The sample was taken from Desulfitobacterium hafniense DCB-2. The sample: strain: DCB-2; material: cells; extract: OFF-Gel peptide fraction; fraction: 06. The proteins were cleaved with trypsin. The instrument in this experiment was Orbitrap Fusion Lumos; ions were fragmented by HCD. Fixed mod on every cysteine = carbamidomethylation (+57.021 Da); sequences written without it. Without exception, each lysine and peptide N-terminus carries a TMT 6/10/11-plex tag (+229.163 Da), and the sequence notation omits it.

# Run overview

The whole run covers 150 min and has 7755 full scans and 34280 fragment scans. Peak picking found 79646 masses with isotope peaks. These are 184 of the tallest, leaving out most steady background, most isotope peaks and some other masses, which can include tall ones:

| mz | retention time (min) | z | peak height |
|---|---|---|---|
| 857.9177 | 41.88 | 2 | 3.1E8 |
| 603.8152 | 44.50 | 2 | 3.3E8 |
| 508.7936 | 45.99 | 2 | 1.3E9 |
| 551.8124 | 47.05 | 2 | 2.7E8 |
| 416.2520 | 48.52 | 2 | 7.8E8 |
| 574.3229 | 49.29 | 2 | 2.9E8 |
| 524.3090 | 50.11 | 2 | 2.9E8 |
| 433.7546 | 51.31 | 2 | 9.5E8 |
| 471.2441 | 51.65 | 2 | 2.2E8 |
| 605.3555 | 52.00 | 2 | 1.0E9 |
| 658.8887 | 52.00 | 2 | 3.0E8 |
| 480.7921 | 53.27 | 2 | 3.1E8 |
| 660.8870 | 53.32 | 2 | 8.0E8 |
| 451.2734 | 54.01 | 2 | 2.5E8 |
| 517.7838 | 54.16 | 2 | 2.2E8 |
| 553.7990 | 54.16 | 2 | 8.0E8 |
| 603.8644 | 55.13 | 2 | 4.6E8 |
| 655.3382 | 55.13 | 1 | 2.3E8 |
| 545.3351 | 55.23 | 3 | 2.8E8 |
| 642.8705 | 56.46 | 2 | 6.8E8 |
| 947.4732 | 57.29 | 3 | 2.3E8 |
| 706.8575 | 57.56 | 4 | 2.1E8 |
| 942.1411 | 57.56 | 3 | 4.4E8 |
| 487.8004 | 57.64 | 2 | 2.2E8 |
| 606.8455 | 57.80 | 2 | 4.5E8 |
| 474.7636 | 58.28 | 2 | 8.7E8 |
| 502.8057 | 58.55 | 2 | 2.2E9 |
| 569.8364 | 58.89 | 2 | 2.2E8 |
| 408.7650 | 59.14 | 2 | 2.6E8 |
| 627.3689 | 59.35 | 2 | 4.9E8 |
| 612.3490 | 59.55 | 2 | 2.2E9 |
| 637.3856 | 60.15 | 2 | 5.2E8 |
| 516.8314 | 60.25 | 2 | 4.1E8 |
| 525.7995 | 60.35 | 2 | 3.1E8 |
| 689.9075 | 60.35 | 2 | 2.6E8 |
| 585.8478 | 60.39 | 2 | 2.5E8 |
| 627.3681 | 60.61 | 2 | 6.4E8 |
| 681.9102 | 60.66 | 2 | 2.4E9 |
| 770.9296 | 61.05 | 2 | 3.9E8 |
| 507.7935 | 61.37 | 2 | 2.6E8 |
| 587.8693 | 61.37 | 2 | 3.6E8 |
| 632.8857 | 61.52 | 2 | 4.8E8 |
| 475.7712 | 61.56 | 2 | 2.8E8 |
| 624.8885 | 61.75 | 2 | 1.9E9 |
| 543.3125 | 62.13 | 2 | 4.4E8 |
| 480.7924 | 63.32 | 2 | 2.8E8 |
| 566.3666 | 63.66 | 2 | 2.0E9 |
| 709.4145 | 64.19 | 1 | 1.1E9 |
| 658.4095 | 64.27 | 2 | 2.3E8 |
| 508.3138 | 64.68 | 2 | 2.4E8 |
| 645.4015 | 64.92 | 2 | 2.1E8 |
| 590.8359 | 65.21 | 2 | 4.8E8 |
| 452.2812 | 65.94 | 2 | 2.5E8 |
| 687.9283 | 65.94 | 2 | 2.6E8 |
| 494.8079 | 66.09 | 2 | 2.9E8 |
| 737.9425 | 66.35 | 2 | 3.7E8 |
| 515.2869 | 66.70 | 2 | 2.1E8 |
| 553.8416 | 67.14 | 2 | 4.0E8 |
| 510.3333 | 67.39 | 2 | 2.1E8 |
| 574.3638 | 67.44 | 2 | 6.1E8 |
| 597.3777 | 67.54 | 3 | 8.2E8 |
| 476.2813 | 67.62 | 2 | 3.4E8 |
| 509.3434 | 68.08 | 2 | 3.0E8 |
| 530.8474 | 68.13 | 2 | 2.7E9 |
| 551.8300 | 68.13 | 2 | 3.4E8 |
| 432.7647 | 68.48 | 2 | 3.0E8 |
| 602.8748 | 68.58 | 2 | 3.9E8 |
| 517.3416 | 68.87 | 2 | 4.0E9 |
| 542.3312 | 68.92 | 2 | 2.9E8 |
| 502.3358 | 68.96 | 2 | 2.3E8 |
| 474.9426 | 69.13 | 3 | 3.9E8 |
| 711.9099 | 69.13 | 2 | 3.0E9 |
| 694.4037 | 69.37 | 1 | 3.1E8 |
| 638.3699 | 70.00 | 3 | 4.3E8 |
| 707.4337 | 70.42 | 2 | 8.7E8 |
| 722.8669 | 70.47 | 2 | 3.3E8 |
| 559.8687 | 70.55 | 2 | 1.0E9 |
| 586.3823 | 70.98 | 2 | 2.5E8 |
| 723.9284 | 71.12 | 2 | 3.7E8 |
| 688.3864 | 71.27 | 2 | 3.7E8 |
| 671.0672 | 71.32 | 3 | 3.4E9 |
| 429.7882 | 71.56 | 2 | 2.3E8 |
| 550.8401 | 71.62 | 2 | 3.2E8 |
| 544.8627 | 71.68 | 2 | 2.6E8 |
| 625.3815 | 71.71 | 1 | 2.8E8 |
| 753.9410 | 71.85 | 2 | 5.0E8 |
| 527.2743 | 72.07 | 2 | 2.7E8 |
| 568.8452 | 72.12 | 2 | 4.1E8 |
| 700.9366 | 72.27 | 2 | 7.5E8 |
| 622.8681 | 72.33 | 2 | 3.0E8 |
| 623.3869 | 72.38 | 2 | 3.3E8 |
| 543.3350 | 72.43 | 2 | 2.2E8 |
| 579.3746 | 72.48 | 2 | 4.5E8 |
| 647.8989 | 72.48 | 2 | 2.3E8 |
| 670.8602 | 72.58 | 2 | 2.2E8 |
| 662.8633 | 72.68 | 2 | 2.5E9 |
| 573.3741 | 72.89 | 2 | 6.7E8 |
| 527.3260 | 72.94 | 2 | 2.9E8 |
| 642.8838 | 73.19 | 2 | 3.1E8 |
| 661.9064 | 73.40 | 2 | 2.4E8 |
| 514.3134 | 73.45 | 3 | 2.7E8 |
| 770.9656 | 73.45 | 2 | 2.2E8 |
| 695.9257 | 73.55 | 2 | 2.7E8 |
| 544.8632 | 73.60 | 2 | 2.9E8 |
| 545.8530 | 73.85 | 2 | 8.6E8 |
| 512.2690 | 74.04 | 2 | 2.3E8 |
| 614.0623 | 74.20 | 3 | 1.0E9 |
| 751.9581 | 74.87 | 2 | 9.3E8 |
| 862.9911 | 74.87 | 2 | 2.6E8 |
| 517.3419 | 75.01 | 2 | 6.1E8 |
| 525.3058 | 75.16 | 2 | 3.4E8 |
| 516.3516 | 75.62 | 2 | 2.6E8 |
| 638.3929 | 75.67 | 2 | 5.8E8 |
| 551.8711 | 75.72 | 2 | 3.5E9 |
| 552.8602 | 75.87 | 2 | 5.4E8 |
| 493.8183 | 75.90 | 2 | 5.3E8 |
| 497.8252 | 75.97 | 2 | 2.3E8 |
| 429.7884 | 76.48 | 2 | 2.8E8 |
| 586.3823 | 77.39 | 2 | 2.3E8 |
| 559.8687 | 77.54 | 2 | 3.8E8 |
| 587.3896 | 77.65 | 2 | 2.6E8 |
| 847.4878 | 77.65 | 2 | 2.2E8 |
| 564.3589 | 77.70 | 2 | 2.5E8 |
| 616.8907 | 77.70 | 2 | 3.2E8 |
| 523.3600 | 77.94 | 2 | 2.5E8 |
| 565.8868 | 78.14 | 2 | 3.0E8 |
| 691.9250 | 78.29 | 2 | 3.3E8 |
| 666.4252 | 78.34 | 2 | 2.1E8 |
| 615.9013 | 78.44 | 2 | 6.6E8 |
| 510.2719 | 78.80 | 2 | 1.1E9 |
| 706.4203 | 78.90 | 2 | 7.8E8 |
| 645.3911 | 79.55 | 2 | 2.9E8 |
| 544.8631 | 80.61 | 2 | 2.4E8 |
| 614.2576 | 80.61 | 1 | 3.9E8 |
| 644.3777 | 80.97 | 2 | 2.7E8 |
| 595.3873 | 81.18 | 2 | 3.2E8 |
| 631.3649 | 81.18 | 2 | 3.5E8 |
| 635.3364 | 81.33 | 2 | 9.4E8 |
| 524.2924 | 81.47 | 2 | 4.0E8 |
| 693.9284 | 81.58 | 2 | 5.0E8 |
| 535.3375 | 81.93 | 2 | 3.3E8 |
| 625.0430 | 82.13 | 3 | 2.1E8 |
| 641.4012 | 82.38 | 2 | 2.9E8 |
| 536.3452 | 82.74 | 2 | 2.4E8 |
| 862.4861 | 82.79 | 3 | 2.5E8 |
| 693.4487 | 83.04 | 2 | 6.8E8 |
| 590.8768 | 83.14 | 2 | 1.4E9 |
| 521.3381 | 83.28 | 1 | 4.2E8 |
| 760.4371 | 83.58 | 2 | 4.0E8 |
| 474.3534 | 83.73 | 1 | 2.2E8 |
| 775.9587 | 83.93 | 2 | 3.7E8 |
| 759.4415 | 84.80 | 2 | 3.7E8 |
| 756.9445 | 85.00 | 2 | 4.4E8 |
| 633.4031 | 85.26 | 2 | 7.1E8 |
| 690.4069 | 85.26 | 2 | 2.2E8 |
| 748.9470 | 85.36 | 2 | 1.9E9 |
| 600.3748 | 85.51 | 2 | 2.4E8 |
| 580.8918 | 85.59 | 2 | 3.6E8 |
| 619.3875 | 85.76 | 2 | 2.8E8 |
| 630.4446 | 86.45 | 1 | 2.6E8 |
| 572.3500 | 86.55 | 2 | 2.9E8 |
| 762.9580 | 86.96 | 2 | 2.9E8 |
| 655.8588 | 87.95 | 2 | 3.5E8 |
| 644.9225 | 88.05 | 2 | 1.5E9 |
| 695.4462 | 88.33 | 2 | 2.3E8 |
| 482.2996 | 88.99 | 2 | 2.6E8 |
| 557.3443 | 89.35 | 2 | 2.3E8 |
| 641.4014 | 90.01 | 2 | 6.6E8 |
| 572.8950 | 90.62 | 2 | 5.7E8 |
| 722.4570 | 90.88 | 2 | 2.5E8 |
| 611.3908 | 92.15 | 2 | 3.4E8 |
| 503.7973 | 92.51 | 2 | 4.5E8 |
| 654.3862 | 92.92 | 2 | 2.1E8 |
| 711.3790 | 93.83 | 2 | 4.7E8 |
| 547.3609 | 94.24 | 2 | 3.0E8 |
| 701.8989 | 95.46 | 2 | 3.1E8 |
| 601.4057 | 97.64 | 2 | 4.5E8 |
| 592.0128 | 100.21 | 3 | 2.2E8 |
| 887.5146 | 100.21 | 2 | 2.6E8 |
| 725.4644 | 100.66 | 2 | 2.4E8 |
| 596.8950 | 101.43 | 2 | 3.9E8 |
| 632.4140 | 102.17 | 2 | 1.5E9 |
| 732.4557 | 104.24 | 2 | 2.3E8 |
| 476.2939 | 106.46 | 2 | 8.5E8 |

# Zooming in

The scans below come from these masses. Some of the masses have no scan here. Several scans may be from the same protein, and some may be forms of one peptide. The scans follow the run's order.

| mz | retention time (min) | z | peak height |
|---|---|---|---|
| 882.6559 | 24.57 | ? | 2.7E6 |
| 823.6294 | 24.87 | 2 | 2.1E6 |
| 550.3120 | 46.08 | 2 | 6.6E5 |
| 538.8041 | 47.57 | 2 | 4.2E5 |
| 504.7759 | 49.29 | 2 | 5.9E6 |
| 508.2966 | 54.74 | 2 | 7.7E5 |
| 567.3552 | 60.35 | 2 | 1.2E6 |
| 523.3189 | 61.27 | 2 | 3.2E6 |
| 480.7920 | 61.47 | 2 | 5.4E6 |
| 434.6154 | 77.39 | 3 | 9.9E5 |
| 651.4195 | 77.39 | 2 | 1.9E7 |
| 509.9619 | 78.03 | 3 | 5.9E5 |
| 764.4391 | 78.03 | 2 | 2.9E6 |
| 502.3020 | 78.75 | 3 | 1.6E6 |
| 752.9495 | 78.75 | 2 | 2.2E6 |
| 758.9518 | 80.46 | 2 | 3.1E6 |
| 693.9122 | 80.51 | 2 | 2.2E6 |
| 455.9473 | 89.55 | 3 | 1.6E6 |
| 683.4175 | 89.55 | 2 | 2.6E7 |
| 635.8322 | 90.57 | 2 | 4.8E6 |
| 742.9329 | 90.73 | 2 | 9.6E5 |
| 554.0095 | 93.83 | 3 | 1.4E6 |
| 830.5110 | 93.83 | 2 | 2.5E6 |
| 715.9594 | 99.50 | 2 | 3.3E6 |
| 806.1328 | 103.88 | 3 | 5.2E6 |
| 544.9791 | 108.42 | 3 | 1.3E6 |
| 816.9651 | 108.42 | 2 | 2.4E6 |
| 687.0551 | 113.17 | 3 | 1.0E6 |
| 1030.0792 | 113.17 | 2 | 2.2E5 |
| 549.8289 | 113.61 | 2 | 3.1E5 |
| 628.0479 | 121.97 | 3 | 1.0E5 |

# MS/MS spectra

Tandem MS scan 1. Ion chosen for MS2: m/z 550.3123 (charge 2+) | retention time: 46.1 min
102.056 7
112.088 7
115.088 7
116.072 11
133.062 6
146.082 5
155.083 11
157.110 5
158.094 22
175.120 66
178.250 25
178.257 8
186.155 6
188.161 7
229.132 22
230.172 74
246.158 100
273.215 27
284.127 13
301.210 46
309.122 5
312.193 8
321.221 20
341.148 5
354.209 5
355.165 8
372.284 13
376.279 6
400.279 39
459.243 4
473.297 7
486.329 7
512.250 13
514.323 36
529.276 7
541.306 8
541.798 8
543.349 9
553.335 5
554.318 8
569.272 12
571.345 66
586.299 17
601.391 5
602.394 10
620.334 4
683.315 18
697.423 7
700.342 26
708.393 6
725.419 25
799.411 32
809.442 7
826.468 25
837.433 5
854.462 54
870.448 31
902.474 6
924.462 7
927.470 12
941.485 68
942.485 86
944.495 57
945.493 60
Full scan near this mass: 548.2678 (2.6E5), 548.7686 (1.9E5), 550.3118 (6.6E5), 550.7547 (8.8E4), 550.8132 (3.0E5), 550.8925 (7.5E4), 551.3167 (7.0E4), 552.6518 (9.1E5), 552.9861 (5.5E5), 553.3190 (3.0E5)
Possible sequences:
#1 AVNGPGEAR - high
Protein: 4-hydroxy-3-methylbut-2-en-1-yl diphosphate synthase (flavodoxin) (ispG, B8FR29)
Peak assignments: 175.12 y1 +R | 246.16 y2 +A | 529.28 y5 +PGE | 586.30 y6 +G | 700.34 y7 +N | 799.41 y8 +V | 301.21 b1 +A | 400.28 b2 +V | 514.32 b3 +N | 571.35 b4 +G | 725.42 b6 +PG | 854.46 b7 +E | 157.11 y1-H2O | 158.09 y1-NH3 | 229.13 y2-NH3 | 512.25 y5-NH3 | 569.27 y6-NH3 | 683.32 y7-NH3 | 553.34 b4-H2O | 554.32 b4-NH3 | 708.39 b6-NH3 | 837.43 b7-NH3 | 273.22 a1 | 372.28 a2 | 486.33 a3 | 543.35 a4 | 697.42 a6 | 826.47 a7 | 541.31 precursor-H2O(2+) | 541.80 precursor-NH3(2+) | 155.08 internal GP | 284.13 internal PGE | 341.15 internal GPGE | 355.17 internal PGEA | 102.06 imm E | 112.09 imm R-NH3 | 230.17 whole tag

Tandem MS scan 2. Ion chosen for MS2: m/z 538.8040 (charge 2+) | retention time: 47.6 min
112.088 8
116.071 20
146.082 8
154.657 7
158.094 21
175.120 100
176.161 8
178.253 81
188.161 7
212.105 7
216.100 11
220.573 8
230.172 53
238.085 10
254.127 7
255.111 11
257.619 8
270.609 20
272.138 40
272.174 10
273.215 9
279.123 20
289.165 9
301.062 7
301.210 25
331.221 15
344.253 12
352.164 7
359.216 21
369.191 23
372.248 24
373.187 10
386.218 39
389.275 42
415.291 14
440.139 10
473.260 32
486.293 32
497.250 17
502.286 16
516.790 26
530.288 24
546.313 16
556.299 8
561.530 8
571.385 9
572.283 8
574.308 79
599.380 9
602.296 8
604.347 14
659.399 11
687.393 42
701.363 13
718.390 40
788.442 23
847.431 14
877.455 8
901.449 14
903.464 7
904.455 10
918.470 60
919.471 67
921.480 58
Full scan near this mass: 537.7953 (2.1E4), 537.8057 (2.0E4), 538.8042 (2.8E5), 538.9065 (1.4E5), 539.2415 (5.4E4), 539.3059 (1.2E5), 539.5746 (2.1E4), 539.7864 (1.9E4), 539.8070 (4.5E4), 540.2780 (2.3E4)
Possible sequences:
#1 ENTLTNR - high
Protein: Serine protease (Dhaf_3307, B8G2H5)
Peak assignments: 175.12 y1 +R | 289.17 y2 +N | 604.35 y5 +TLT | 718.39 y6 +N | 359.22 b1 +E | 473.26 b2 +N | 574.31 b3 +T | 687.39 b4 +L | 788.44 b5 +T | 158.09 y1-NH3 | 272.14 y2-NH3 | 373.19 y3-NH3 | 701.36 y6-NH3 | 556.30 b3-H2O | 331.22 a1 | 546.31 a3 | 659.40 a4 | 530.29 precursor-NH3(2+) | 112.09 imm R-NH3 | 230.17 whole tag

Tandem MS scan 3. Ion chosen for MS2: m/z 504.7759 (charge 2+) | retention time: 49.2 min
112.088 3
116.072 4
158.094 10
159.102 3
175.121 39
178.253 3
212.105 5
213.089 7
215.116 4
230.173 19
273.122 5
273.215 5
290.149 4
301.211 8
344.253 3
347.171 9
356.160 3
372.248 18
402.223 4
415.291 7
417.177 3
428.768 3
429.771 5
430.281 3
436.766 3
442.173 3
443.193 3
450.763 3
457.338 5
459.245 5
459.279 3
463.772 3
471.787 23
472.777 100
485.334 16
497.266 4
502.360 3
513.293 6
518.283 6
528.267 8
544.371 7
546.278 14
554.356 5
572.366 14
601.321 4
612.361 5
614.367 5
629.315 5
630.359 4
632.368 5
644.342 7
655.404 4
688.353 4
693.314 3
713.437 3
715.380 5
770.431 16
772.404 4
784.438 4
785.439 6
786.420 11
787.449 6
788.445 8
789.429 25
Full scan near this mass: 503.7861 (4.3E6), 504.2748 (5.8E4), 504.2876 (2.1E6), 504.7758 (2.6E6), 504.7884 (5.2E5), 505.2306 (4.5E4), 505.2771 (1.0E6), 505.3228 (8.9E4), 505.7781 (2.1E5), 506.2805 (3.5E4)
Possible sequences:
#1 AALSM[Oxidation]DR - high
Protein: FAD dependent oxidoreductase (Dhaf_3145, B8G1B5)
Peak assignments: 175.12 y1 +R | 290.15 y2 +D | 301.21 b1 +A | 372.25 b2 +A | 485.33 b3 +L | 572.37 b4 +S | 158.09 y1-NH3 | 273.12 y2-NH3 | 644.34 y6-CH4SO | 554.36 b4-H2O | 655.40 b5-CH4SO | 770.43 b6-CH4SO | 273.22 a1 | 344.25 a2 | 457.34 a3 | 544.37 a4 | 472.78 precursor-CH4SO(2+) | 112.09 imm R-NH3 | 230.17 whole tag

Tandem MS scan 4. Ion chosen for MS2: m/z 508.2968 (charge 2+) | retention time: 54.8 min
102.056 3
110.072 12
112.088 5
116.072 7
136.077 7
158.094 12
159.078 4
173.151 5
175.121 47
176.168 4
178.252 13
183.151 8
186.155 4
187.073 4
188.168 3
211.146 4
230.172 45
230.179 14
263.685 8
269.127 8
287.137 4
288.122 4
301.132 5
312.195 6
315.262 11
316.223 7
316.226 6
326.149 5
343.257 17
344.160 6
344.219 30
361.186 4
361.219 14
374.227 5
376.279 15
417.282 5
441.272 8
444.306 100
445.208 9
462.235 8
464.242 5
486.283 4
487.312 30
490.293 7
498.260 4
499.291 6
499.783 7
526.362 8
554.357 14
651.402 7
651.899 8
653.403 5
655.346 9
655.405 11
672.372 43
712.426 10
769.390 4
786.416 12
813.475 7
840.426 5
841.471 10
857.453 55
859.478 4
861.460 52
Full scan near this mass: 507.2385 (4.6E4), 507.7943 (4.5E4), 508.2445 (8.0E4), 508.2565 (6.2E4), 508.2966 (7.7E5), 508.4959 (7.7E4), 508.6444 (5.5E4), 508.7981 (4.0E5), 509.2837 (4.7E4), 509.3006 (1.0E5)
Possible sequences:
#1 NPITGER - high
Protein: Adenylosuccinate lyase (Dhaf_1473, B8FP00)
Peak assignments: 175.12 y1 +R | 361.19 y3 +GE | 462.24 y4 +T | 672.37 y6 +PI | 344.22 b1 +N | 441.27 b2 +P | 554.36 b3 +I | 655.41 b4 +T | 712.43 b5 +G | 841.47 b6 +E | 158.09 y1-NH3 | 287.14 y2-NH3 | 344.16 y3-NH3 | 445.21 y4-NH3 | 655.35 y6-NH3 | 316.22 a1 | 526.36 a3 | 813.48 a6 | 499.29 precursor-H2O(2+) | 499.78 precursor-NH3(2+) | 288.12 internal TGE | 312.20 internal PIT | 498.26 internal PITGE | 102.06 imm E | 112.09 imm R-NH3 | 230.17 whole tag

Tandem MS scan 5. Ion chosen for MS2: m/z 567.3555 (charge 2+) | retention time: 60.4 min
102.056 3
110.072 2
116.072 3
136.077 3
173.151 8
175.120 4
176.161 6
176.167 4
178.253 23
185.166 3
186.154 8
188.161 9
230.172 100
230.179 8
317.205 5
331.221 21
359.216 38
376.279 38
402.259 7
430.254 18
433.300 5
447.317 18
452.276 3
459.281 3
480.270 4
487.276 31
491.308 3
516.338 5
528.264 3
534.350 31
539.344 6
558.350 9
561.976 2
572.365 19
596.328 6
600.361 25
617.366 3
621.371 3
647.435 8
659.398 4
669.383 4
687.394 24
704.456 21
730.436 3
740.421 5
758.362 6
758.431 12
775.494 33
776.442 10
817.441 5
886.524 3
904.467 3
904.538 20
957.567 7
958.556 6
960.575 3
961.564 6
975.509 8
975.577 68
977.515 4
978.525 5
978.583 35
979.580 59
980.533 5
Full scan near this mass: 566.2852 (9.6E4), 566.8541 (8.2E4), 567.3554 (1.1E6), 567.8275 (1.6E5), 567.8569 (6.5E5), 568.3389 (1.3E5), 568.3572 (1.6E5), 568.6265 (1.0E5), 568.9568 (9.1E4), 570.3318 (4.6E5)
Possible sequences:
#1 EAGLSAK - high
Protein: indole-3-glycerol-phosphate synthase (Dhaf_4370, B8FVH3)
Peak assignments: 376.28 y1 +K | 447.32 y2 +A | 534.35 y3 +S | 647.44 y4 +L | 704.46 y5 +G | 775.49 y6 +A | 359.22 b1 +E | 430.25 b2 +A | 487.28 b3 +G | 600.36 b4 +L | 687.39 b5 +S | 758.43 b6 +A | 516.34 y3-H2O | 669.38 b5-H2O | 740.42 b6-H2O | 331.22 a1 | 402.26 a2 | 459.28 a3 | 572.37 a4 | 659.40 a5 | 730.44 a6 | 558.35 precursor-H2O(2+) | 102.06 imm E | 230.17 whole tag

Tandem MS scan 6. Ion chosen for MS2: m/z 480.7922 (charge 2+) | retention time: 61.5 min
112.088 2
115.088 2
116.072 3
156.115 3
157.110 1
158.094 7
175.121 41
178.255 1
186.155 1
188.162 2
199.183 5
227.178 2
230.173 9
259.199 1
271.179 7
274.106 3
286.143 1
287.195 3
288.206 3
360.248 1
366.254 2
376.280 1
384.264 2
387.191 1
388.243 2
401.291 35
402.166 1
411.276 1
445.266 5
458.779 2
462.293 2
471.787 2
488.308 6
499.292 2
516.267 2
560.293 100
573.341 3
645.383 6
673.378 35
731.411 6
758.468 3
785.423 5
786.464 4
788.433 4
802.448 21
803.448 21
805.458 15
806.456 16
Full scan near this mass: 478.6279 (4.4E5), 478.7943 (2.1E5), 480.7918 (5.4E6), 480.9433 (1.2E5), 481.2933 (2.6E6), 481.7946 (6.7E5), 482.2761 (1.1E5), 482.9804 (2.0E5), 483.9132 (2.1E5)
Possible sequences:
#1 GTGDLIR - high
Protein: Glycerate kinase (Dhaf_3291, B8G2F9)
Peak assignments: 175.12 y1 +R | 288.21 y2 +I | 401.29 y3 +L | 573.34 y5 +GD | 287.20 b1 +G | 388.24 b2 +T | 445.27 b3 +G | 560.29 b4 +D | 673.38 b5 +L | 786.46 b6 +I | 157.11 y1-H2O | 158.09 y1-NH3 | 271.18 y2-NH3 | 384.26 y3-NH3 | 499.29 y4-NH3 | 259.20 a1 | 360.25 a2 | 645.38 a5 | 758.47 a6 | 471.79 precursor-H2O(2+) | 199.18 internal LI-CO | 227.18 internal LI | 274.11 internal TGD | 286.14 internal GDL | 387.19 internal TGDL | 112.09 imm R-NH3 | 230.17 whole tag

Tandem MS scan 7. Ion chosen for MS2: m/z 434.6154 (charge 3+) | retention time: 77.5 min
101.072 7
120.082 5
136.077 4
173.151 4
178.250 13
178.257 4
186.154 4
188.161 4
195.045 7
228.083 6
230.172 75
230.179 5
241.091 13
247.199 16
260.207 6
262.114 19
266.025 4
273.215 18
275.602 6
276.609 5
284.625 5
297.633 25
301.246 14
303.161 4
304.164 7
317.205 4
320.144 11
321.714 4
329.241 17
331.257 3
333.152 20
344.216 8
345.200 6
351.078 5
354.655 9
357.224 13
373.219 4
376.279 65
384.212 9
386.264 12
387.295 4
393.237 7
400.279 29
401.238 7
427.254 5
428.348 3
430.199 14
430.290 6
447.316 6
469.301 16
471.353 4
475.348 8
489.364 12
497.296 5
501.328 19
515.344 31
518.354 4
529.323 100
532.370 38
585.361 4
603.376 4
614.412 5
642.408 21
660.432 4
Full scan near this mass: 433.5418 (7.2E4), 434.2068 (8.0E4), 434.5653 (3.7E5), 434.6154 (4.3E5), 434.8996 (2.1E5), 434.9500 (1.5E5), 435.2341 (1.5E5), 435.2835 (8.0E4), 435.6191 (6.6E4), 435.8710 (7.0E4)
Possible sequences:
#1 VAELQGVK - high
Protein: PilT protein domain protein (Dhaf_0393, B8G1T7)
Peak assignments: 376.28 y1 +K | 475.35 y2 +V | 532.37 y3 +G | 660.43 y4 +Q | 329.24 b1 +V | 400.28 b2 +A | 529.32 b3 +E | 642.41 b4 +L | 515.34 y3-NH3 | 301.25 a1 | 501.33 a3 | 614.41 a4 | 101.07 imm Q | 230.17 whole tag

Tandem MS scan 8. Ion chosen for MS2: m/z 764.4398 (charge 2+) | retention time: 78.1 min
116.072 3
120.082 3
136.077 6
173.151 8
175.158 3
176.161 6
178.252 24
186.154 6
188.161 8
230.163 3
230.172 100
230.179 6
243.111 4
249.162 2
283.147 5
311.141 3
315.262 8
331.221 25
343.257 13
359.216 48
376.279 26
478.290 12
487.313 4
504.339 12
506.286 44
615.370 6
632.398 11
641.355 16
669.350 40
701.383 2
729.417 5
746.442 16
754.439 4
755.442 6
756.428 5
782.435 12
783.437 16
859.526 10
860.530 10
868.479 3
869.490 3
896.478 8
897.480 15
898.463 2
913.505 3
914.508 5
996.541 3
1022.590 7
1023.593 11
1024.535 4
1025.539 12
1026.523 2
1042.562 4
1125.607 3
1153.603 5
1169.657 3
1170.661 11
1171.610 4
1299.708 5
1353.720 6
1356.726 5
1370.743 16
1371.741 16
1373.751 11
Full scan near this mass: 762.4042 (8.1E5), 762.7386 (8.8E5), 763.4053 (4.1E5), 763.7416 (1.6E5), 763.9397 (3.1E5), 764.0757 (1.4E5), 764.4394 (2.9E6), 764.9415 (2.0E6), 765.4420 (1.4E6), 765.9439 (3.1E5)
Possible sequences:
#1 EFYINQQK - high
Protein: Cell division protein (Dhaf_2994, B8FYU4)
Peak assignments: 376.28 y1 +K | 504.34 y2 +Q | 632.40 y3 +Q | 746.44 y4 +N | 859.53 y5 +I | 1022.59 y6 +Y | 1169.66 y7 +F | 359.22 b1 +E | 506.29 b2 +F | 669.35 b3 +Y | 782.44 b4 +I | 896.48 b5 +N | 1024.54 b6 +Q | 487.31 y2-NH3 | 615.37 y3-NH3 | 729.42 y4-NH3 | 331.22 a1 | 478.29 a2 | 641.36 a3 | 754.44 a4 | 868.48 a5 | 996.54 a6 | 243.11 internal NQ | 283.15 internal FY-CO | 311.14 internal FY | 120.08 imm F | 136.08 imm Y | 230.17 whole tag | 860.53 y5 M+1 | 869.49 a5 M+1

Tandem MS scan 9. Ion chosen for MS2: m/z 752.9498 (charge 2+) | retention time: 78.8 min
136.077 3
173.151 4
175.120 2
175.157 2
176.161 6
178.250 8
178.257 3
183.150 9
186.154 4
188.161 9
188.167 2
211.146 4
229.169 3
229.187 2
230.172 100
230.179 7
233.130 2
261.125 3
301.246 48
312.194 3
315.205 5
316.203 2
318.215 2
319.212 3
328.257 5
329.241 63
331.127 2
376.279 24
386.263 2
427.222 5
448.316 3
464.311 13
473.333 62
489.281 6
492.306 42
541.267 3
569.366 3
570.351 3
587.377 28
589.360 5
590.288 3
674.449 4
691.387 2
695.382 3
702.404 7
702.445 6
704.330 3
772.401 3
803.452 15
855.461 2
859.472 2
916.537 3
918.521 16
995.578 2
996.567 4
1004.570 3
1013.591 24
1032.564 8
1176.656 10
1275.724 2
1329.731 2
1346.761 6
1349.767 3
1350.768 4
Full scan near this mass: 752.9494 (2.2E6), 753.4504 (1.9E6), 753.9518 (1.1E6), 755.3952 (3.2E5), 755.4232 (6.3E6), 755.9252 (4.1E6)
Possible sequences:
#1 VYPITDNPK - high
Protein: Ribosome maturation factor RimM (rimM, Q24UA8)
Peak assignments: 376.28 y1 +K | 473.33 y2 +P | 587.38 y3 +N | 702.40 y4 +D | 803.45 y5 +T | 916.54 y6 +I | 1013.59 y7 +P | 1176.66 y8 +Y | 329.24 b1 +V | 492.31 b2 +Y | 589.36 b3 +P | 702.45 b4 +I | 918.52 b6 +TD | 1032.56 b7 +N | 569.37 y3-H2O | 570.35 y3-NH3 | 995.58 y7-H2O | 996.57 y7-NH3 | 301.25 a1 | 464.31 a2 | 674.45 a4 | 1004.57 a7 | 183.15 internal PI-CO | 211.15 internal PI | 233.13 internal YP-CO | 261.13 internal YP | 312.19 internal PIT | 331.13 internal TDN | 427.22 internal PITD | 541.27 internal PITDN | 136.08 imm Y | 230.17 whole tag

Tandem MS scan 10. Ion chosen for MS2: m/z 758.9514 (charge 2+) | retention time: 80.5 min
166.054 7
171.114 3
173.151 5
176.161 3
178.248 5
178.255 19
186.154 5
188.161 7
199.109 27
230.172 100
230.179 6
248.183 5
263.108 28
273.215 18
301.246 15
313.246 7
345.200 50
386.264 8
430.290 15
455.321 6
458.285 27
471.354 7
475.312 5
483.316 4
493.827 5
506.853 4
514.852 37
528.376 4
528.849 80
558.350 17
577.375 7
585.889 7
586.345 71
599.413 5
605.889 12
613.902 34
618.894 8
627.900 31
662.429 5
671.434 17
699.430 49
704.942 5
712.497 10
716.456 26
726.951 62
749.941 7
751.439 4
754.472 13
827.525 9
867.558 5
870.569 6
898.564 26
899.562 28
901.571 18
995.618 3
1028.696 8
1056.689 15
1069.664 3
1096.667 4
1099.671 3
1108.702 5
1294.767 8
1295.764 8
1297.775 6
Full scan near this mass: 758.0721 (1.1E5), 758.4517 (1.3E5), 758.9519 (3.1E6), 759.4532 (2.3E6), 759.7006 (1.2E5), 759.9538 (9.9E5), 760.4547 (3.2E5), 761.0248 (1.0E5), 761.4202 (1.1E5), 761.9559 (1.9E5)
Possible sequences:
#1 DLQLKPTPM[Oxidation] - medium
#2 DLQLKPTP[Oxidation]M - very low
The peaks do not settle the modification site.
Protein: Cell division protein (Dhaf_2994, B8FYU4)
Peak assignments, taking the likeliest candidate: 166.05 y1 +M[Oxidation] | 263.11 y2 +P | 345.20 b1 +D | 458.29 b2 +L | 586.35 b3 +Q | 699.43 b4 +L | 1056.69 b5 +K | 528.85 b5(2+) | 577.38 b6(2+) +P | 627.90 b7(2+) +T | 199.11 y2-CH4SO | 754.47 y5-CH4SO | 867.56 y6-CH4SO | 995.62 y7-CH4SO | 1108.70 y8-CH4SO | 618.89 b7-H2O(2+) | 430.29 a2 | 558.35 a3 | 671.43 a4 | 1028.70 a5 | 726.95 precursor-CH4SO(2+) | 749.94 precursor-H2O(2+) | 599.41 internal QLK | 712.50 internal LQLK | 230.17 whole tag

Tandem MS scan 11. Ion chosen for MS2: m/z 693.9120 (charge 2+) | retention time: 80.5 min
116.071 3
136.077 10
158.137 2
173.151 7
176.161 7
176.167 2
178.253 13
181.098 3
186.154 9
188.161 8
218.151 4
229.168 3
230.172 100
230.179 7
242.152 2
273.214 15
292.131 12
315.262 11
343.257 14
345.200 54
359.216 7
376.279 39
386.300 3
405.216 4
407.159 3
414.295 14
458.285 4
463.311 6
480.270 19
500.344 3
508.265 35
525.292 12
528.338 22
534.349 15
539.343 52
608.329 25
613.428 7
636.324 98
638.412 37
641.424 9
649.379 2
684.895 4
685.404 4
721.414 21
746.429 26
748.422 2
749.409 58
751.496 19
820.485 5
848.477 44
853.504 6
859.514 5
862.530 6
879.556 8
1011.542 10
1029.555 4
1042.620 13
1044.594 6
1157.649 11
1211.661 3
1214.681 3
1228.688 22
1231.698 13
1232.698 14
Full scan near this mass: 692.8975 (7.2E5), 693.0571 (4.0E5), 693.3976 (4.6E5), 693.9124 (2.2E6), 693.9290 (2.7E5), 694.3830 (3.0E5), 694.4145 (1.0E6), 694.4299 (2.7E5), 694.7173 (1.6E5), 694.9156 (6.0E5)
Possible sequences:
#1 DYQIVYK - high
Protein: DNA-binding ferritin-like protein (Dps family) (Dhaf_1682, B8FPR4)
Peak assignments: 376.28 y1 +K | 539.34 y2 +Y | 638.41 y3 +V | 751.50 y4 +I | 879.56 y5 +Q | 1042.62 y6 +Y | 345.20 b1 +D | 508.27 b2 +Y | 636.32 b3 +Q | 749.41 b4 +I | 848.48 b5 +V | 1011.54 b6 +Y | 862.53 y5-NH3 | 480.27 a2 | 608.33 a3 | 721.41 a4 | 820.49 a5 | 685.40 precursor-NH3(2+) | 242.15 internal QI | 292.13 internal YQ | 405.22 internal YQI | 136.08 imm Y | 230.17 whole tag
Probable second peptide in the scan: LANLPDASK (2+), giving 414.30 b2 | 463.31 y2 | 528.34 b3 | 534.35 y3 | 641.42 b4 | 649.38 y4 | 746.43 y5 | 853.50 b6 | 859.51 y6 | 1044.59 y8

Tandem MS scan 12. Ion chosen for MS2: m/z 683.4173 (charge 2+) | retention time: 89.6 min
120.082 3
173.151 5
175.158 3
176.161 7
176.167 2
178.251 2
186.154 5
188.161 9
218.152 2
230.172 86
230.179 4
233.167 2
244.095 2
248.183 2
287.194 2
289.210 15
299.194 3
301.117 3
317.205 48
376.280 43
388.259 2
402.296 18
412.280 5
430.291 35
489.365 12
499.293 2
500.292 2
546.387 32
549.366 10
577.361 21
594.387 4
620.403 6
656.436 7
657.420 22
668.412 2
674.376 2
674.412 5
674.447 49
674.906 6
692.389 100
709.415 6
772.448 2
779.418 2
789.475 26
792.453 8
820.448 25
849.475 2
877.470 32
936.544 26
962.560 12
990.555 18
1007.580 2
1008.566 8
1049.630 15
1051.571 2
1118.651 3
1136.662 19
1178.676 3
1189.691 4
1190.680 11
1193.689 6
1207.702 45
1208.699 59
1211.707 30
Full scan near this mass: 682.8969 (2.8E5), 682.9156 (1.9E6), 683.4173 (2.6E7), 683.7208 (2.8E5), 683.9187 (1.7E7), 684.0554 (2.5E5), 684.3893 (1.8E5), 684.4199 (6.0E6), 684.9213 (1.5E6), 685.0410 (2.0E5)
Possible sequences:
#1 SLFDQGLK - high
Protein: L-threonine dehydratase (ilvA, B8FYH6)
Peak assignments: 376.28 y1 +K | 489.37 y2 +L | 546.39 y3 +G | 674.45 y4 +Q | 789.48 y5 +D | 936.54 y6 +F | 1049.63 y7 +L | 317.21 b1 +S | 430.29 b2 +L | 577.36 b3 +F | 692.39 b4 +D | 820.45 b5 +Q | 877.47 b6 +G | 990.56 b7 +L | 656.44 y4-H2O | 657.42 y4-NH3 | 772.45 y5-NH3 | 412.28 b2-H2O | 674.38 b4-H2O | 289.21 a1 | 402.30 a2 | 549.37 a3 | 792.45 a5 | 849.48 a6 | 962.56 a7 | 674.41 precursor-H2O(2+) | 674.91 precursor-NH3(2+) | 244.10 internal DQ | 301.12 internal DQG | 120.08 imm F | 230.17 whole tag

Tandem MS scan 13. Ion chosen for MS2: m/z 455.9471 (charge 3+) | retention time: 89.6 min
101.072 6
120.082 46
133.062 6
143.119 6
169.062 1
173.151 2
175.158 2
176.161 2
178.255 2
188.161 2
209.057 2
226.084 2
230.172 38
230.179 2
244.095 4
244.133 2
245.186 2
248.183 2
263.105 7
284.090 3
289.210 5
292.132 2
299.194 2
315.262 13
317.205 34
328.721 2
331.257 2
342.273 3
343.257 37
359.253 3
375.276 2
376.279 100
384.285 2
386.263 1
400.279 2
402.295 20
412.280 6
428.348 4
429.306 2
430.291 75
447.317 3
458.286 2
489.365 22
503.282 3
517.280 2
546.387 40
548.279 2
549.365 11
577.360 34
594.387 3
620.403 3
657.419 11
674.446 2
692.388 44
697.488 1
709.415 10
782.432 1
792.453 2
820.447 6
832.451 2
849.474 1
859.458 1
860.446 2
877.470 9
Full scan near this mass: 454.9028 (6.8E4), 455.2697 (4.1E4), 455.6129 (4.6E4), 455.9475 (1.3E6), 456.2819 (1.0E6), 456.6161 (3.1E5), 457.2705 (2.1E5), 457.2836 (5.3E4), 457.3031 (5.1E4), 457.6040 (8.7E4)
Same neutral mass as scan 12, at another charge and at about the same time. Recurring here: scan 12's b3, b4, b5, b6, y1, y2, y3 and y4.
Possible sequences:
#1 SLFDQGLK - high
Protein: L-threonine dehydratase (ilvA, B8FYH6)
Peak assignments: 376.28 y1 +K | 489.37 y2 +L | 245.19 y2(2+) | 546.39 y3 +G | 674.45 y4 +Q | 317.21 b1 +S | 430.29 b2 +L | 577.36 b3 +F | 692.39 b4 +D | 820.45 b5 +Q | 877.47 b6 +G | 359.25 y1-NH3 | 657.42 y4-NH3 | 412.28 b2-H2O | 859.46 b6-H2O | 860.45 b6-NH3 | 289.21 a1 | 402.30 a2 | 549.37 a3 | 792.45 a5 | 849.47 a6 | 244.10 internal DQ | 263.11 internal FD | 101.07 imm Q | 120.08 imm F | 230.17 whole tag

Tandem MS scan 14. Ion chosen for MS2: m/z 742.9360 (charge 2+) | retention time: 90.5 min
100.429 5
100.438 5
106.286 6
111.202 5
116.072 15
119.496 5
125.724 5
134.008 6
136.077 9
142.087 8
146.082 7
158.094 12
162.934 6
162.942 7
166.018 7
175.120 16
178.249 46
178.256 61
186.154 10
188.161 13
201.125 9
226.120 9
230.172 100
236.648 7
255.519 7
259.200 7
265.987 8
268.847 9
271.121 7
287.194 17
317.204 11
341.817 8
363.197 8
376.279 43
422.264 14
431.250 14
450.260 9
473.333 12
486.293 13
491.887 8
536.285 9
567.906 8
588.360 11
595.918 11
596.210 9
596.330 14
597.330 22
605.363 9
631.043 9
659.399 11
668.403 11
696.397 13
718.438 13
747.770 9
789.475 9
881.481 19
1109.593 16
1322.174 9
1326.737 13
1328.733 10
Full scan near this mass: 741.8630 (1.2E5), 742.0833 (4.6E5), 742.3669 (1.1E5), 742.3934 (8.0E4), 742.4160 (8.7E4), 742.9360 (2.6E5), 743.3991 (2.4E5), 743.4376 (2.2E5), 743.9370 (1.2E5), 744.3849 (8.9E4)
Possible sequences:
#1 GYFVANLDK - fairly high
Protein: Transcriptional regulator, GntR family with aminotransferase domain (Dhaf_1076, B8FZR2)
Peak assignments: 376.28 y1 +K | 718.44 y4 +NLD | 789.48 y5 +A | 287.19 b1 +G | 450.26 b2 +Y | 597.33 b3 +F | 696.40 b4 +V | 881.48 b6 +AN | 1109.59 b8 +LD | 259.20 a1 | 422.26 a2 | 668.40 a4 | 136.08 imm Y | 230.17 whole tag

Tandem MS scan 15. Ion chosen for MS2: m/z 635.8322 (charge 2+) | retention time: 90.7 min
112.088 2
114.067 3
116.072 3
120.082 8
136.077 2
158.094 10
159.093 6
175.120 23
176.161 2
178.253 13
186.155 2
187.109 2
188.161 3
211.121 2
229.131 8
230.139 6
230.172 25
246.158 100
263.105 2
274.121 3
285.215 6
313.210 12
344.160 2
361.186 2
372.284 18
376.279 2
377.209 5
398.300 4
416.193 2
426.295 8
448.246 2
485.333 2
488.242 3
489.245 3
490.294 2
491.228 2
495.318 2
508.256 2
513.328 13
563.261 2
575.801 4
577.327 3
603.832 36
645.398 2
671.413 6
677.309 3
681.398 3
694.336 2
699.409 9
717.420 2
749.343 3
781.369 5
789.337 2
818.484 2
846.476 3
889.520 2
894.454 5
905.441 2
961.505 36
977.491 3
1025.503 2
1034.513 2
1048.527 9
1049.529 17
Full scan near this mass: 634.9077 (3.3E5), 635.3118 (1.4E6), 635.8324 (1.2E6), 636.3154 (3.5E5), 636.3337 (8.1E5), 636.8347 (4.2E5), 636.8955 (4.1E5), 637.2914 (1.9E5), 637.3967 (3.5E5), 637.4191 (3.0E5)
Possible sequences:
#1 M[Oxidation]ISWFDAR - high
Protein: PilT protein domain protein (Dhaf_0393, B8G1T7)
Peak assignments: 175.12 y1 +R | 246.16 y2 +A | 361.19 y3 +D | 508.26 y4 +F | 694.34 y5 +W | 781.37 y6 +S | 894.45 y7 +I | 377.21 b1 +M[Oxidation] | 490.29 b2 +I | 577.33 b3 +S | 1025.50 b6 +WFD | 158.09 y1-NH3 | 229.13 y2-NH3 | 344.16 y3-NH3 | 491.23 y4-NH3 | 677.31 y5-NH3 | 426.30 b2-CH4SO | 513.33 b3-CH4SO | 699.41 b4-CH4SO | 846.48 b5-CH4SO | 961.51 b6-CH4SO | 603.83 precursor-CH4SO(2+) | 112.09 imm R-NH3 | 120.08 imm F | 159.09 imm W | 230.17 whole tag

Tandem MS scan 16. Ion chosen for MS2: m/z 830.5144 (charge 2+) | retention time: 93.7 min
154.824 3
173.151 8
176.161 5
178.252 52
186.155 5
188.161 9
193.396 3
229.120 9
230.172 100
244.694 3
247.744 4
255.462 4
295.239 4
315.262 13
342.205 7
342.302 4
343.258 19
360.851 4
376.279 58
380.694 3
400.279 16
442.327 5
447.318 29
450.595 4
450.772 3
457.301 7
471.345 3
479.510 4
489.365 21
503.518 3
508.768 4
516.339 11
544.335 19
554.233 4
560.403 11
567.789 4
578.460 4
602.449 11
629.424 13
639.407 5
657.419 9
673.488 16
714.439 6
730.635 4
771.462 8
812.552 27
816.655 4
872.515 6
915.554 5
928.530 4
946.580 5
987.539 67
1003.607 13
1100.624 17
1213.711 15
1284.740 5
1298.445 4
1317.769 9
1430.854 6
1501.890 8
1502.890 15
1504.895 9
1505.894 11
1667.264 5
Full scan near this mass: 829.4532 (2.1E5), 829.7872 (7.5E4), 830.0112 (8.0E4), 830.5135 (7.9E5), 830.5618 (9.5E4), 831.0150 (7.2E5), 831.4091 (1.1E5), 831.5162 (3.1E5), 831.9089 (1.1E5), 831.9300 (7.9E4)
Possible sequences:
#1 LGGSLGGTDIIAK - high
Protein: DUF2179 domain-containing protein (Dhaf_2836, B8FXE1)
Peak assignments: 376.28 y1 +K | 447.32 y2 +A | 560.40 y3 +I | 673.49 y4 +I | 946.58 y7 +GTD | 1003.61 y8 +G | 1317.77 y12 | 343.26 b1 +L | 400.28 b2 +G | 457.30 b3 +G | 544.34 b4 +S | 657.42 b5 +L | 714.44 b6 +G | 771.46 b7 +G | 872.52 b8 +T | 987.54 b9 +D | 1100.62 b10 +I | 1213.71 b11 +I | 1284.74 b12 +A | 639.41 b5-H2O | 315.26 a1 | 516.34 a4 | 629.42 a5 | 229.12 internal DI | 342.21 internal DII | 230.17 whole tag

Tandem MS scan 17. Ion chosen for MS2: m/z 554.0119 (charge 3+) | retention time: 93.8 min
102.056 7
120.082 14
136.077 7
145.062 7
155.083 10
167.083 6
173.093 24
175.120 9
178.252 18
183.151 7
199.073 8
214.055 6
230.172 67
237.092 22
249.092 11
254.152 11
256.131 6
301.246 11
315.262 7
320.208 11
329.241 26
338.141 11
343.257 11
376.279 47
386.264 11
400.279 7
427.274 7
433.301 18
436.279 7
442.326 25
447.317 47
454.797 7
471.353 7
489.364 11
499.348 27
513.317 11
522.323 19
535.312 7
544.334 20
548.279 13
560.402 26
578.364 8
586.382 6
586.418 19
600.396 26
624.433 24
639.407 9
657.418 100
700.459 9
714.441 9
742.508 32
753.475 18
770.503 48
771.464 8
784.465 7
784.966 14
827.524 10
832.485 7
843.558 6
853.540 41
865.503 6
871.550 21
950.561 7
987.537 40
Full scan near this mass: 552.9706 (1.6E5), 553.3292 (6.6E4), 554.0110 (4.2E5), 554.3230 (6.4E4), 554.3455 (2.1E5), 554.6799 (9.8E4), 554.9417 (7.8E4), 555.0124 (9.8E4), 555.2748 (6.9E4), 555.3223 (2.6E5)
The same neutral mass as scan 16, in a different charge state and at about the same time. Shared peaks include that scan's b4, b5, b6, b7, b9, y1, y2 and y3.
Possible sequences:
#1 LGGSLGGTDIIAK - high
Protein: DUF2179 domain-containing protein (Dhaf_2836, B8FXE1)
Peak assignments: 376.28 y1 +K | 447.32 y2 +A | 560.40 y3 +I | 343.26 b1 +L | 400.28 b2 +G | 544.33 b4 +GS | 657.42 b5 +L | 714.44 b6 +G | 771.46 b7 +G | 987.54 b9 +TD | 770.50 y5-H2O | 871.55 y6-H2O | 436.28 y6-H2O(2+) | 639.41 b5-H2O | 315.26 a1 | 230.17 whole tag

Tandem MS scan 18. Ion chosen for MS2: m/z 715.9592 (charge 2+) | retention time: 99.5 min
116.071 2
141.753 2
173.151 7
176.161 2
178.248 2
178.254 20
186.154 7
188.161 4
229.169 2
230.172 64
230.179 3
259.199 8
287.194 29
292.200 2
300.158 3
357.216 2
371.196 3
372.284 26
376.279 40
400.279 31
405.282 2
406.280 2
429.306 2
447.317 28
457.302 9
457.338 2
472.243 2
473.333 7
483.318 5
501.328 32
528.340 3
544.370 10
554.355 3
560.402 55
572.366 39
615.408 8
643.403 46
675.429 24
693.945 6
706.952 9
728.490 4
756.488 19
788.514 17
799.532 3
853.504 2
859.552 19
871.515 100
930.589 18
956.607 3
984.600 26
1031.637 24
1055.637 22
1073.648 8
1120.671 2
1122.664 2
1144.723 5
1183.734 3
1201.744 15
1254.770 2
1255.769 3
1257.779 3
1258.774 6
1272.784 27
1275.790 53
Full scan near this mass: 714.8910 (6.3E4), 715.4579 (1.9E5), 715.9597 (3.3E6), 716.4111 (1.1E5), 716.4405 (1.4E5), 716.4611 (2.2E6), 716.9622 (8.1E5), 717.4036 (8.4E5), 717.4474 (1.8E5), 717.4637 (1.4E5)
Possible sequences:
#1 GLTAALDLAK - high
Protein: FAD dependent oxidoreductase (Dhaf_3145, B8G1B5)
Peak assignments: 376.28 y1 +K | 447.32 y2 +A | 560.40 y3 +L | 675.43 y4 +D | 788.51 y5 +L | 859.55 y6 +A | 930.59 y7 +A | 1031.64 y8 +T | 1144.72 y9 +L | 287.19 b1 +G | 400.28 b2 +L | 501.33 b3 +T | 572.37 b4 +A | 643.40 b5 +A | 756.49 b6 +L | 871.52 b7 +D | 984.60 b8 +L | 1055.64 b9 +A | 429.31 y2-H2O | 483.32 b3-H2O | 554.36 b4-H2O | 853.50 b7-H2O | 259.20 a1 | 372.28 a2 | 473.33 a3 | 544.37 a4 | 615.41 a5 | 728.49 a6 | 956.61 a8 | 706.95 precursor-H2O(2+) | 300.16 internal ALD | 357.22 internal LTAA | 371.20 internal AALD | 230.17 whole tag

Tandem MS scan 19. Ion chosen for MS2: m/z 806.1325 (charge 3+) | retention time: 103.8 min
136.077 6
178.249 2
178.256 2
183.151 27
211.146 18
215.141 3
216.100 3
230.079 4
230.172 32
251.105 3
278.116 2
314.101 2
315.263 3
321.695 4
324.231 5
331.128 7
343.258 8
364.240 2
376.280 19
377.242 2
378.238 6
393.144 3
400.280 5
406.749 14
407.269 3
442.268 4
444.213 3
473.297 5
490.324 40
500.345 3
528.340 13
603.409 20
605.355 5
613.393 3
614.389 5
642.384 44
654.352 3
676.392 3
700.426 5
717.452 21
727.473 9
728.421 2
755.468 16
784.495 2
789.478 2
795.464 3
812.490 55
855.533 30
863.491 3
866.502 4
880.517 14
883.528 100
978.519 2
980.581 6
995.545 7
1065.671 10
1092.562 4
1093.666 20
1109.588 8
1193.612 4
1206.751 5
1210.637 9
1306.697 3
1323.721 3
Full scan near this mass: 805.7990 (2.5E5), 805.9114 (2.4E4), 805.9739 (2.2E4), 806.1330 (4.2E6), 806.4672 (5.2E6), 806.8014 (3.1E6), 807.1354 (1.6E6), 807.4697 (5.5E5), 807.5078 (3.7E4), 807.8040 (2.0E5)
Possible sequences:
#1 LGQNLGAPILTNDYNLNK - high
Protein: PilT protein domain protein (Dhaf_0393, B8G1T7)
Peak assignments: 376.28 y1 +K | 490.32 y2 +N | 603.41 y3 +L | 717.45 y4 +N | 880.52 y5 +Y | 995.55 y6 +D | 1109.59 y7 +N | 1210.64 y8 +T | 1323.72 y9 +L | 343.26 b1 +L | 400.28 b2 +G | 528.34 b3 +Q | 642.38 b4 +N | 755.47 b5 +L | 812.49 b6 +G | 883.53 b7 +A | 980.58 b8 +P | 1093.67 b9 +I | 1206.75 b10 +L | 473.30 y2-NH3 | 700.43 y4-NH3 | 863.49 y5-NH3 | 978.52 y6-NH3 | 1092.56 y7-NH3 | 1193.61 y8-NH3 | 1306.70 y9-NH3 | 795.46 b6-NH3 | 866.50 b7-NH3 | 315.26 a1 | 500.35 a3 | 614.39 a4 | 727.47 a5 | 784.50 a6 | 855.53 a7 | 1065.67 a9 | 183.15 internal PI-CO | 211.15 internal PI | 215.14 internal LT | 216.10 internal TN | 230.08 internal ND | 278.12 internal YN | 324.23 internal PIL | 331.13 internal TND | 393.14 internal NDY | 442.27 internal ILTN | 444.21 internal LTND | 654.35 internal PILTND | 136.08 imm Y | 230.17 whole tag

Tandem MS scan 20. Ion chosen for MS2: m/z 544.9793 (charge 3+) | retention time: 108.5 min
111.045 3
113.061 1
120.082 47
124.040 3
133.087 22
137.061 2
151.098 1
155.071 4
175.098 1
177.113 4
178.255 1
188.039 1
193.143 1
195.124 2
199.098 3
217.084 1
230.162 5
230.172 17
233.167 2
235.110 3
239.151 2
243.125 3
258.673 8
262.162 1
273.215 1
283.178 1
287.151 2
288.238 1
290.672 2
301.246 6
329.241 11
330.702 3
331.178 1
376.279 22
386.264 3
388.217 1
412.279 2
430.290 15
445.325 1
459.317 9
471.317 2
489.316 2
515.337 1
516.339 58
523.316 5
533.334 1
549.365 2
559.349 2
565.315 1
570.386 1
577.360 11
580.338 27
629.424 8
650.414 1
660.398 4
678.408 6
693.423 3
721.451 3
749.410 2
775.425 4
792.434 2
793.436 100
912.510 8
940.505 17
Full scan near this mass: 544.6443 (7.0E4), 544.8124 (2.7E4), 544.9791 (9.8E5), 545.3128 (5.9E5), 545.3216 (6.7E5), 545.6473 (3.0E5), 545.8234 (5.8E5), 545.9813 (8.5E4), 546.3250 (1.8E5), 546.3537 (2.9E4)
Possible sequences:
#1 VTFTDFLGM[Oxidation]K - high
Protein: Cell division protein (Dhaf_2994, B8FYU4)
Peak assignments: 376.28 y1 +K | 523.32 y2 +M[Oxidation] | 262.16 y2(2+) | 580.34 y3 +G | 290.67 y3(2+) | 693.42 y4 +L | 329.24 b1 +V | 430.29 b2 +T | 577.36 b3 +F | 678.41 b4 +T | 793.44 b5 +D | 940.51 b6 +F | 459.32 y2-CH4SO | 230.16 y2-CH4SO(2+) | 516.34 y3-CH4SO | 258.67 y3-CH4SO(2+) | 629.42 y4-CH4SO | 412.28 b2-H2O | 559.35 b3-H2O | 660.40 b4-H2O | 775.43 b5-H2O | 301.25 a1 | 549.37 a3 | 650.41 a4 | 912.51 a6 | 217.08 internal TD | 120.08 imm F | 230.17 whole tag

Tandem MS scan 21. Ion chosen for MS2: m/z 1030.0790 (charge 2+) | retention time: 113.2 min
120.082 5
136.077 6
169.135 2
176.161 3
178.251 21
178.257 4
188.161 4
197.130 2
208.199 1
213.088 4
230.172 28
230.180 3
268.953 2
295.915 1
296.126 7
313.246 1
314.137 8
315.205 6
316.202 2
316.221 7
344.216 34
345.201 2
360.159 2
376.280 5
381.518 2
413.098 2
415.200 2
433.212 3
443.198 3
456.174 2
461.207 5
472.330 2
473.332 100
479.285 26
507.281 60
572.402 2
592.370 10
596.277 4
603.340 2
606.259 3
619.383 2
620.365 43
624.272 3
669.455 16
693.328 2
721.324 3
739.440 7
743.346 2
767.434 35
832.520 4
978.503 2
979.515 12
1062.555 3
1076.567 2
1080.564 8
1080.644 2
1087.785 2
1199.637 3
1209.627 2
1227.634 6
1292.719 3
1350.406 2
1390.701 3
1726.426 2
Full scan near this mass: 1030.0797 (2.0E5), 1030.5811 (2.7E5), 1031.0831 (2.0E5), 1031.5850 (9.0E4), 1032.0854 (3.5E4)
Possible sequences:
#1 NYIFPDTFYPVPK - high
Protein: Transcriptional regulator, Crp/Fnr family (Dhaf_0687, B8FVW5)
Peak assignments: 376.28 y1 +K | 473.33 y2 +P | 572.40 y3 +V | 669.46 y4 +P | 832.52 y5 +Y | 1080.64 y7 +TF | 1292.72 y9 +PD | 344.22 b1 +N | 507.28 b2 +Y | 620.37 b3 +I | 767.43 b4 +F | 979.52 b6 +PD | 1080.56 b7 +T | 1227.63 b8 +F | 1390.70 b9 +Y | 603.34 b3-NH3 | 1062.56 b7-H2O | 1209.63 b8-H2O | 316.22 a1 | 479.29 a2 | 592.37 a3 | 739.44 a4 | 1199.64 a8 | 169.14 internal PV-CO | 197.13 internal PV | 213.09 internal PD | 296.13 internal PDT-H2O | 314.14 internal PDT | 360.16 internal FPD | 461.21 internal FPDT | 624.27 internal PDTFY | 721.32 internal PDTFYP | 120.08 imm F | 136.08 imm Y | 230.17 whole tag

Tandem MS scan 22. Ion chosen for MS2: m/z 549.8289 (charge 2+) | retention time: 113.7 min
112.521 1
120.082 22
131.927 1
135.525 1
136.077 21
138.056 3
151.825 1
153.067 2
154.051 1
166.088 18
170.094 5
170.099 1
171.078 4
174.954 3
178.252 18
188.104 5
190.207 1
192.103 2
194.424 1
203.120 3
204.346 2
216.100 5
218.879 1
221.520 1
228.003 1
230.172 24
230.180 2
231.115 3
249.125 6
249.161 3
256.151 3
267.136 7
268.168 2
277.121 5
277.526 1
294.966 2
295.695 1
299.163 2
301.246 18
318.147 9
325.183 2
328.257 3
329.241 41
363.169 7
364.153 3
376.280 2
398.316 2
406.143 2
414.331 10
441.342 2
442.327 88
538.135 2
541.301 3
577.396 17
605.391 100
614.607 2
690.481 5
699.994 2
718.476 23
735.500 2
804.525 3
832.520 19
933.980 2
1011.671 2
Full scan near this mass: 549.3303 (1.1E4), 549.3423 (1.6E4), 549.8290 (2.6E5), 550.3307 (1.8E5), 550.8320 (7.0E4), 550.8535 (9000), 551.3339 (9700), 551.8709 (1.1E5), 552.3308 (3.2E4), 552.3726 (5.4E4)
Possible sequences:
#1 VIYINTF - high
Protein: Transcriptional regulator, GntR family with aminotransferase domain (Dhaf_1076, B8FZR2)
Peak assignments: 166.09 y1 +F | 267.14 y2 +T | 329.24 b1 +V | 442.33 b2 +I | 605.39 b3 +Y | 718.48 b4 +I | 832.52 b5 +N | 249.13 y2-H2O | 363.17 y3-H2O | 364.15 y3-NH3 | 301.25 a1 | 414.33 a2 | 577.40 a3 | 690.48 a4 | 804.53 a5 | 188.10 internal NT-CO | 216.10 internal NT | 120.08 imm F | 136.08 imm Y | 230.17 whole tag

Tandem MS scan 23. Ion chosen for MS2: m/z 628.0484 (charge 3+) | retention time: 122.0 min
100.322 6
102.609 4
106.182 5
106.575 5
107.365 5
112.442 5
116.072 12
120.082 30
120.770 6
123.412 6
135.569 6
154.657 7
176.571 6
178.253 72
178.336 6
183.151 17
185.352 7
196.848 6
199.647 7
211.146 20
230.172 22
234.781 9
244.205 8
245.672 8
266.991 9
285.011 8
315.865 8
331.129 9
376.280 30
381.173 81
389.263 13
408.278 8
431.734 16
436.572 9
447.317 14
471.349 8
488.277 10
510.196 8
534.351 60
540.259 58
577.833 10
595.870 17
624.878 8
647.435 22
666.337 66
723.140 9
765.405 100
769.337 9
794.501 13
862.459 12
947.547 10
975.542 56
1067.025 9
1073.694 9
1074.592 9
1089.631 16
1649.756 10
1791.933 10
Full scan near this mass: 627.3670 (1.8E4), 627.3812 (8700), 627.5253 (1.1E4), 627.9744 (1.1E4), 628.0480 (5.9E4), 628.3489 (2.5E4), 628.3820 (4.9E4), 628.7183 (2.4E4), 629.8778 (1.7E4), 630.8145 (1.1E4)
Possible sequences:
#1 SFSDVPIIFLSAK - high
Protein: Stage 0 sporulation protein A homolog (Dhaf_0287, B8G0T6)
Peak assignments: 376.28 y1 +K | 447.32 y2 +A | 534.35 y3 +S | 647.44 y4 +L | 794.50 y5 +F | 666.34 b4 | 765.41 b5 +V | 862.46 b6 +P | 975.54 b7 +I | 947.55 a7 | 120.08 imm F | 230.17 whole tag

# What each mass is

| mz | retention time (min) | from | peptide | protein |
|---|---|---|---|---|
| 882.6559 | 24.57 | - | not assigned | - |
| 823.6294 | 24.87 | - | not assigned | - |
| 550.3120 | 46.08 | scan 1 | AVNGPGEAR | ispG |
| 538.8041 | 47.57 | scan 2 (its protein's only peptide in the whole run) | ENTLTNR | Serine protease (B8G2H5) (rests on one peptide) |
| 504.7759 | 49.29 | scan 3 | AALSM[Oxidation]DR | FAD dependent oxidoreductase (B8G1B5) |
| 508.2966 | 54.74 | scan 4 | NPITGER | Adenylosuccinate lyase (B8FP00) |
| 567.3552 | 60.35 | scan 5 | EAGLSAK | indole-3-glycerol-phosphate synthase (B8FVH3) |
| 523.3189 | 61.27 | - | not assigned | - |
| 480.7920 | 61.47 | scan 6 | GTGDLIR | Glycerate kinase (B8G2F9) |
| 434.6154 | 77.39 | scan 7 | VAELQGVK | PilT protein domain protein (B8G1T7) |
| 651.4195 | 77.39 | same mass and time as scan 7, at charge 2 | VAELQGVK | PilT protein domain protein (B8G1T7) |
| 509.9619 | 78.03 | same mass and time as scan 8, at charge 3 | EFYINQQK | Cell division protein (B8FYU4) |
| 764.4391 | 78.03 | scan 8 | EFYINQQK | Cell division protein (B8FYU4) |
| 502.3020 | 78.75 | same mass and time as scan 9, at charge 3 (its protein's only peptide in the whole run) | VYPITDNPK | rimM (rests on one peptide) |
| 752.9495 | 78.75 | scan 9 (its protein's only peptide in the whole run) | VYPITDNPK | rimM (rests on one peptide) |
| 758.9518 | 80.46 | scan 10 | DLQLKPTPM[Oxidation] (site uncertain) | Cell division protein (B8FYU4) |
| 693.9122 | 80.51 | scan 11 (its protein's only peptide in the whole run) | DYQIVYK | DNA-binding ferritin-like protein (Dps family) (B8FPR4) (rests on one peptide) |
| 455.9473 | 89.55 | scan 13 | SLFDQGLK | ilvA |
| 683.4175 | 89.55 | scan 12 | SLFDQGLK | ilvA |
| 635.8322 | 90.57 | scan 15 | M[Oxidation]ISWFDAR | PilT protein domain protein (B8G1T7) |
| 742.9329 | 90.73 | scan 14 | GYFVANLDK | Transcriptional regulator, GntR family with aminotransferase domain (B8FZR2) |
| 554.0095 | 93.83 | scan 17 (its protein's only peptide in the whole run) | LGGSLGGTDIIAK | DUF2179 domain-containing protein (B8FXE1) (rests on one peptide) |
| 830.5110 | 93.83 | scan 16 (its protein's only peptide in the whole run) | LGGSLGGTDIIAK | DUF2179 domain-containing protein (B8FXE1) (rests on one peptide) |
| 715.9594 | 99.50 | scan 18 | GLTAALDLAK | FAD dependent oxidoreductase (B8G1B5) |
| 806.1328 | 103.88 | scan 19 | LGQNLGAPILTNDYNLNK | PilT protein domain protein (B8G1T7) |
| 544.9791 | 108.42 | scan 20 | VTFTDFLGM[Oxidation]K | Cell division protein (B8FYU4) |
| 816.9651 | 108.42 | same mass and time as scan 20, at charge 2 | VTFTDFLGM[Oxidation]K | Cell division protein (B8FYU4) |
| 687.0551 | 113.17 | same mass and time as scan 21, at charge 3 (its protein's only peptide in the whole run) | NYIFPDTFYPVPK | Transcriptional regulator, Crp/Fnr family (B8FVW5) (rests on one peptide) |
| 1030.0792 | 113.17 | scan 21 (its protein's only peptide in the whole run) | NYIFPDTFYPVPK | Transcriptional regulator, Crp/Fnr family (B8FVW5) (rests on one peptide) |
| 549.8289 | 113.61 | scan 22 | VIYINTF | Transcriptional regulator, GntR family with aminotransferase domain (B8FZR2) |
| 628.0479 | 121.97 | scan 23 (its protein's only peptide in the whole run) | SFSDVPIIFLSAK | Stage 0 sporulation protein A homolog (B8G0T6) (rests on one peptide) |

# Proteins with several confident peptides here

- Scans 3 and 18: 2 peptides of FAD dependent oxidoreductase (Dhaf_3145, B8G1B5). These scans cover residues 124-133 and 253-259 of its 769 residues.
- Scans 7, 15 and 19: 3 peptides of PilT protein domain protein (Dhaf_0393, B8G1T7). These scans cover residues 69-76 and 264-289 of its 388 residues.
- Scans 8, 10 and 20: 3 peptides of Cell division protein (Dhaf_2994, B8FYU4). These scans cover residues 270-279, 566-573 and 597-605 of its 704 residues.
- Scans 14 and 22: 2 peptides of Transcriptional regulator, GntR family with aminotransferase domain (Dhaf_1076, B8FZR2). These scans cover residues 74-82 and 301-307 of its 472 residues.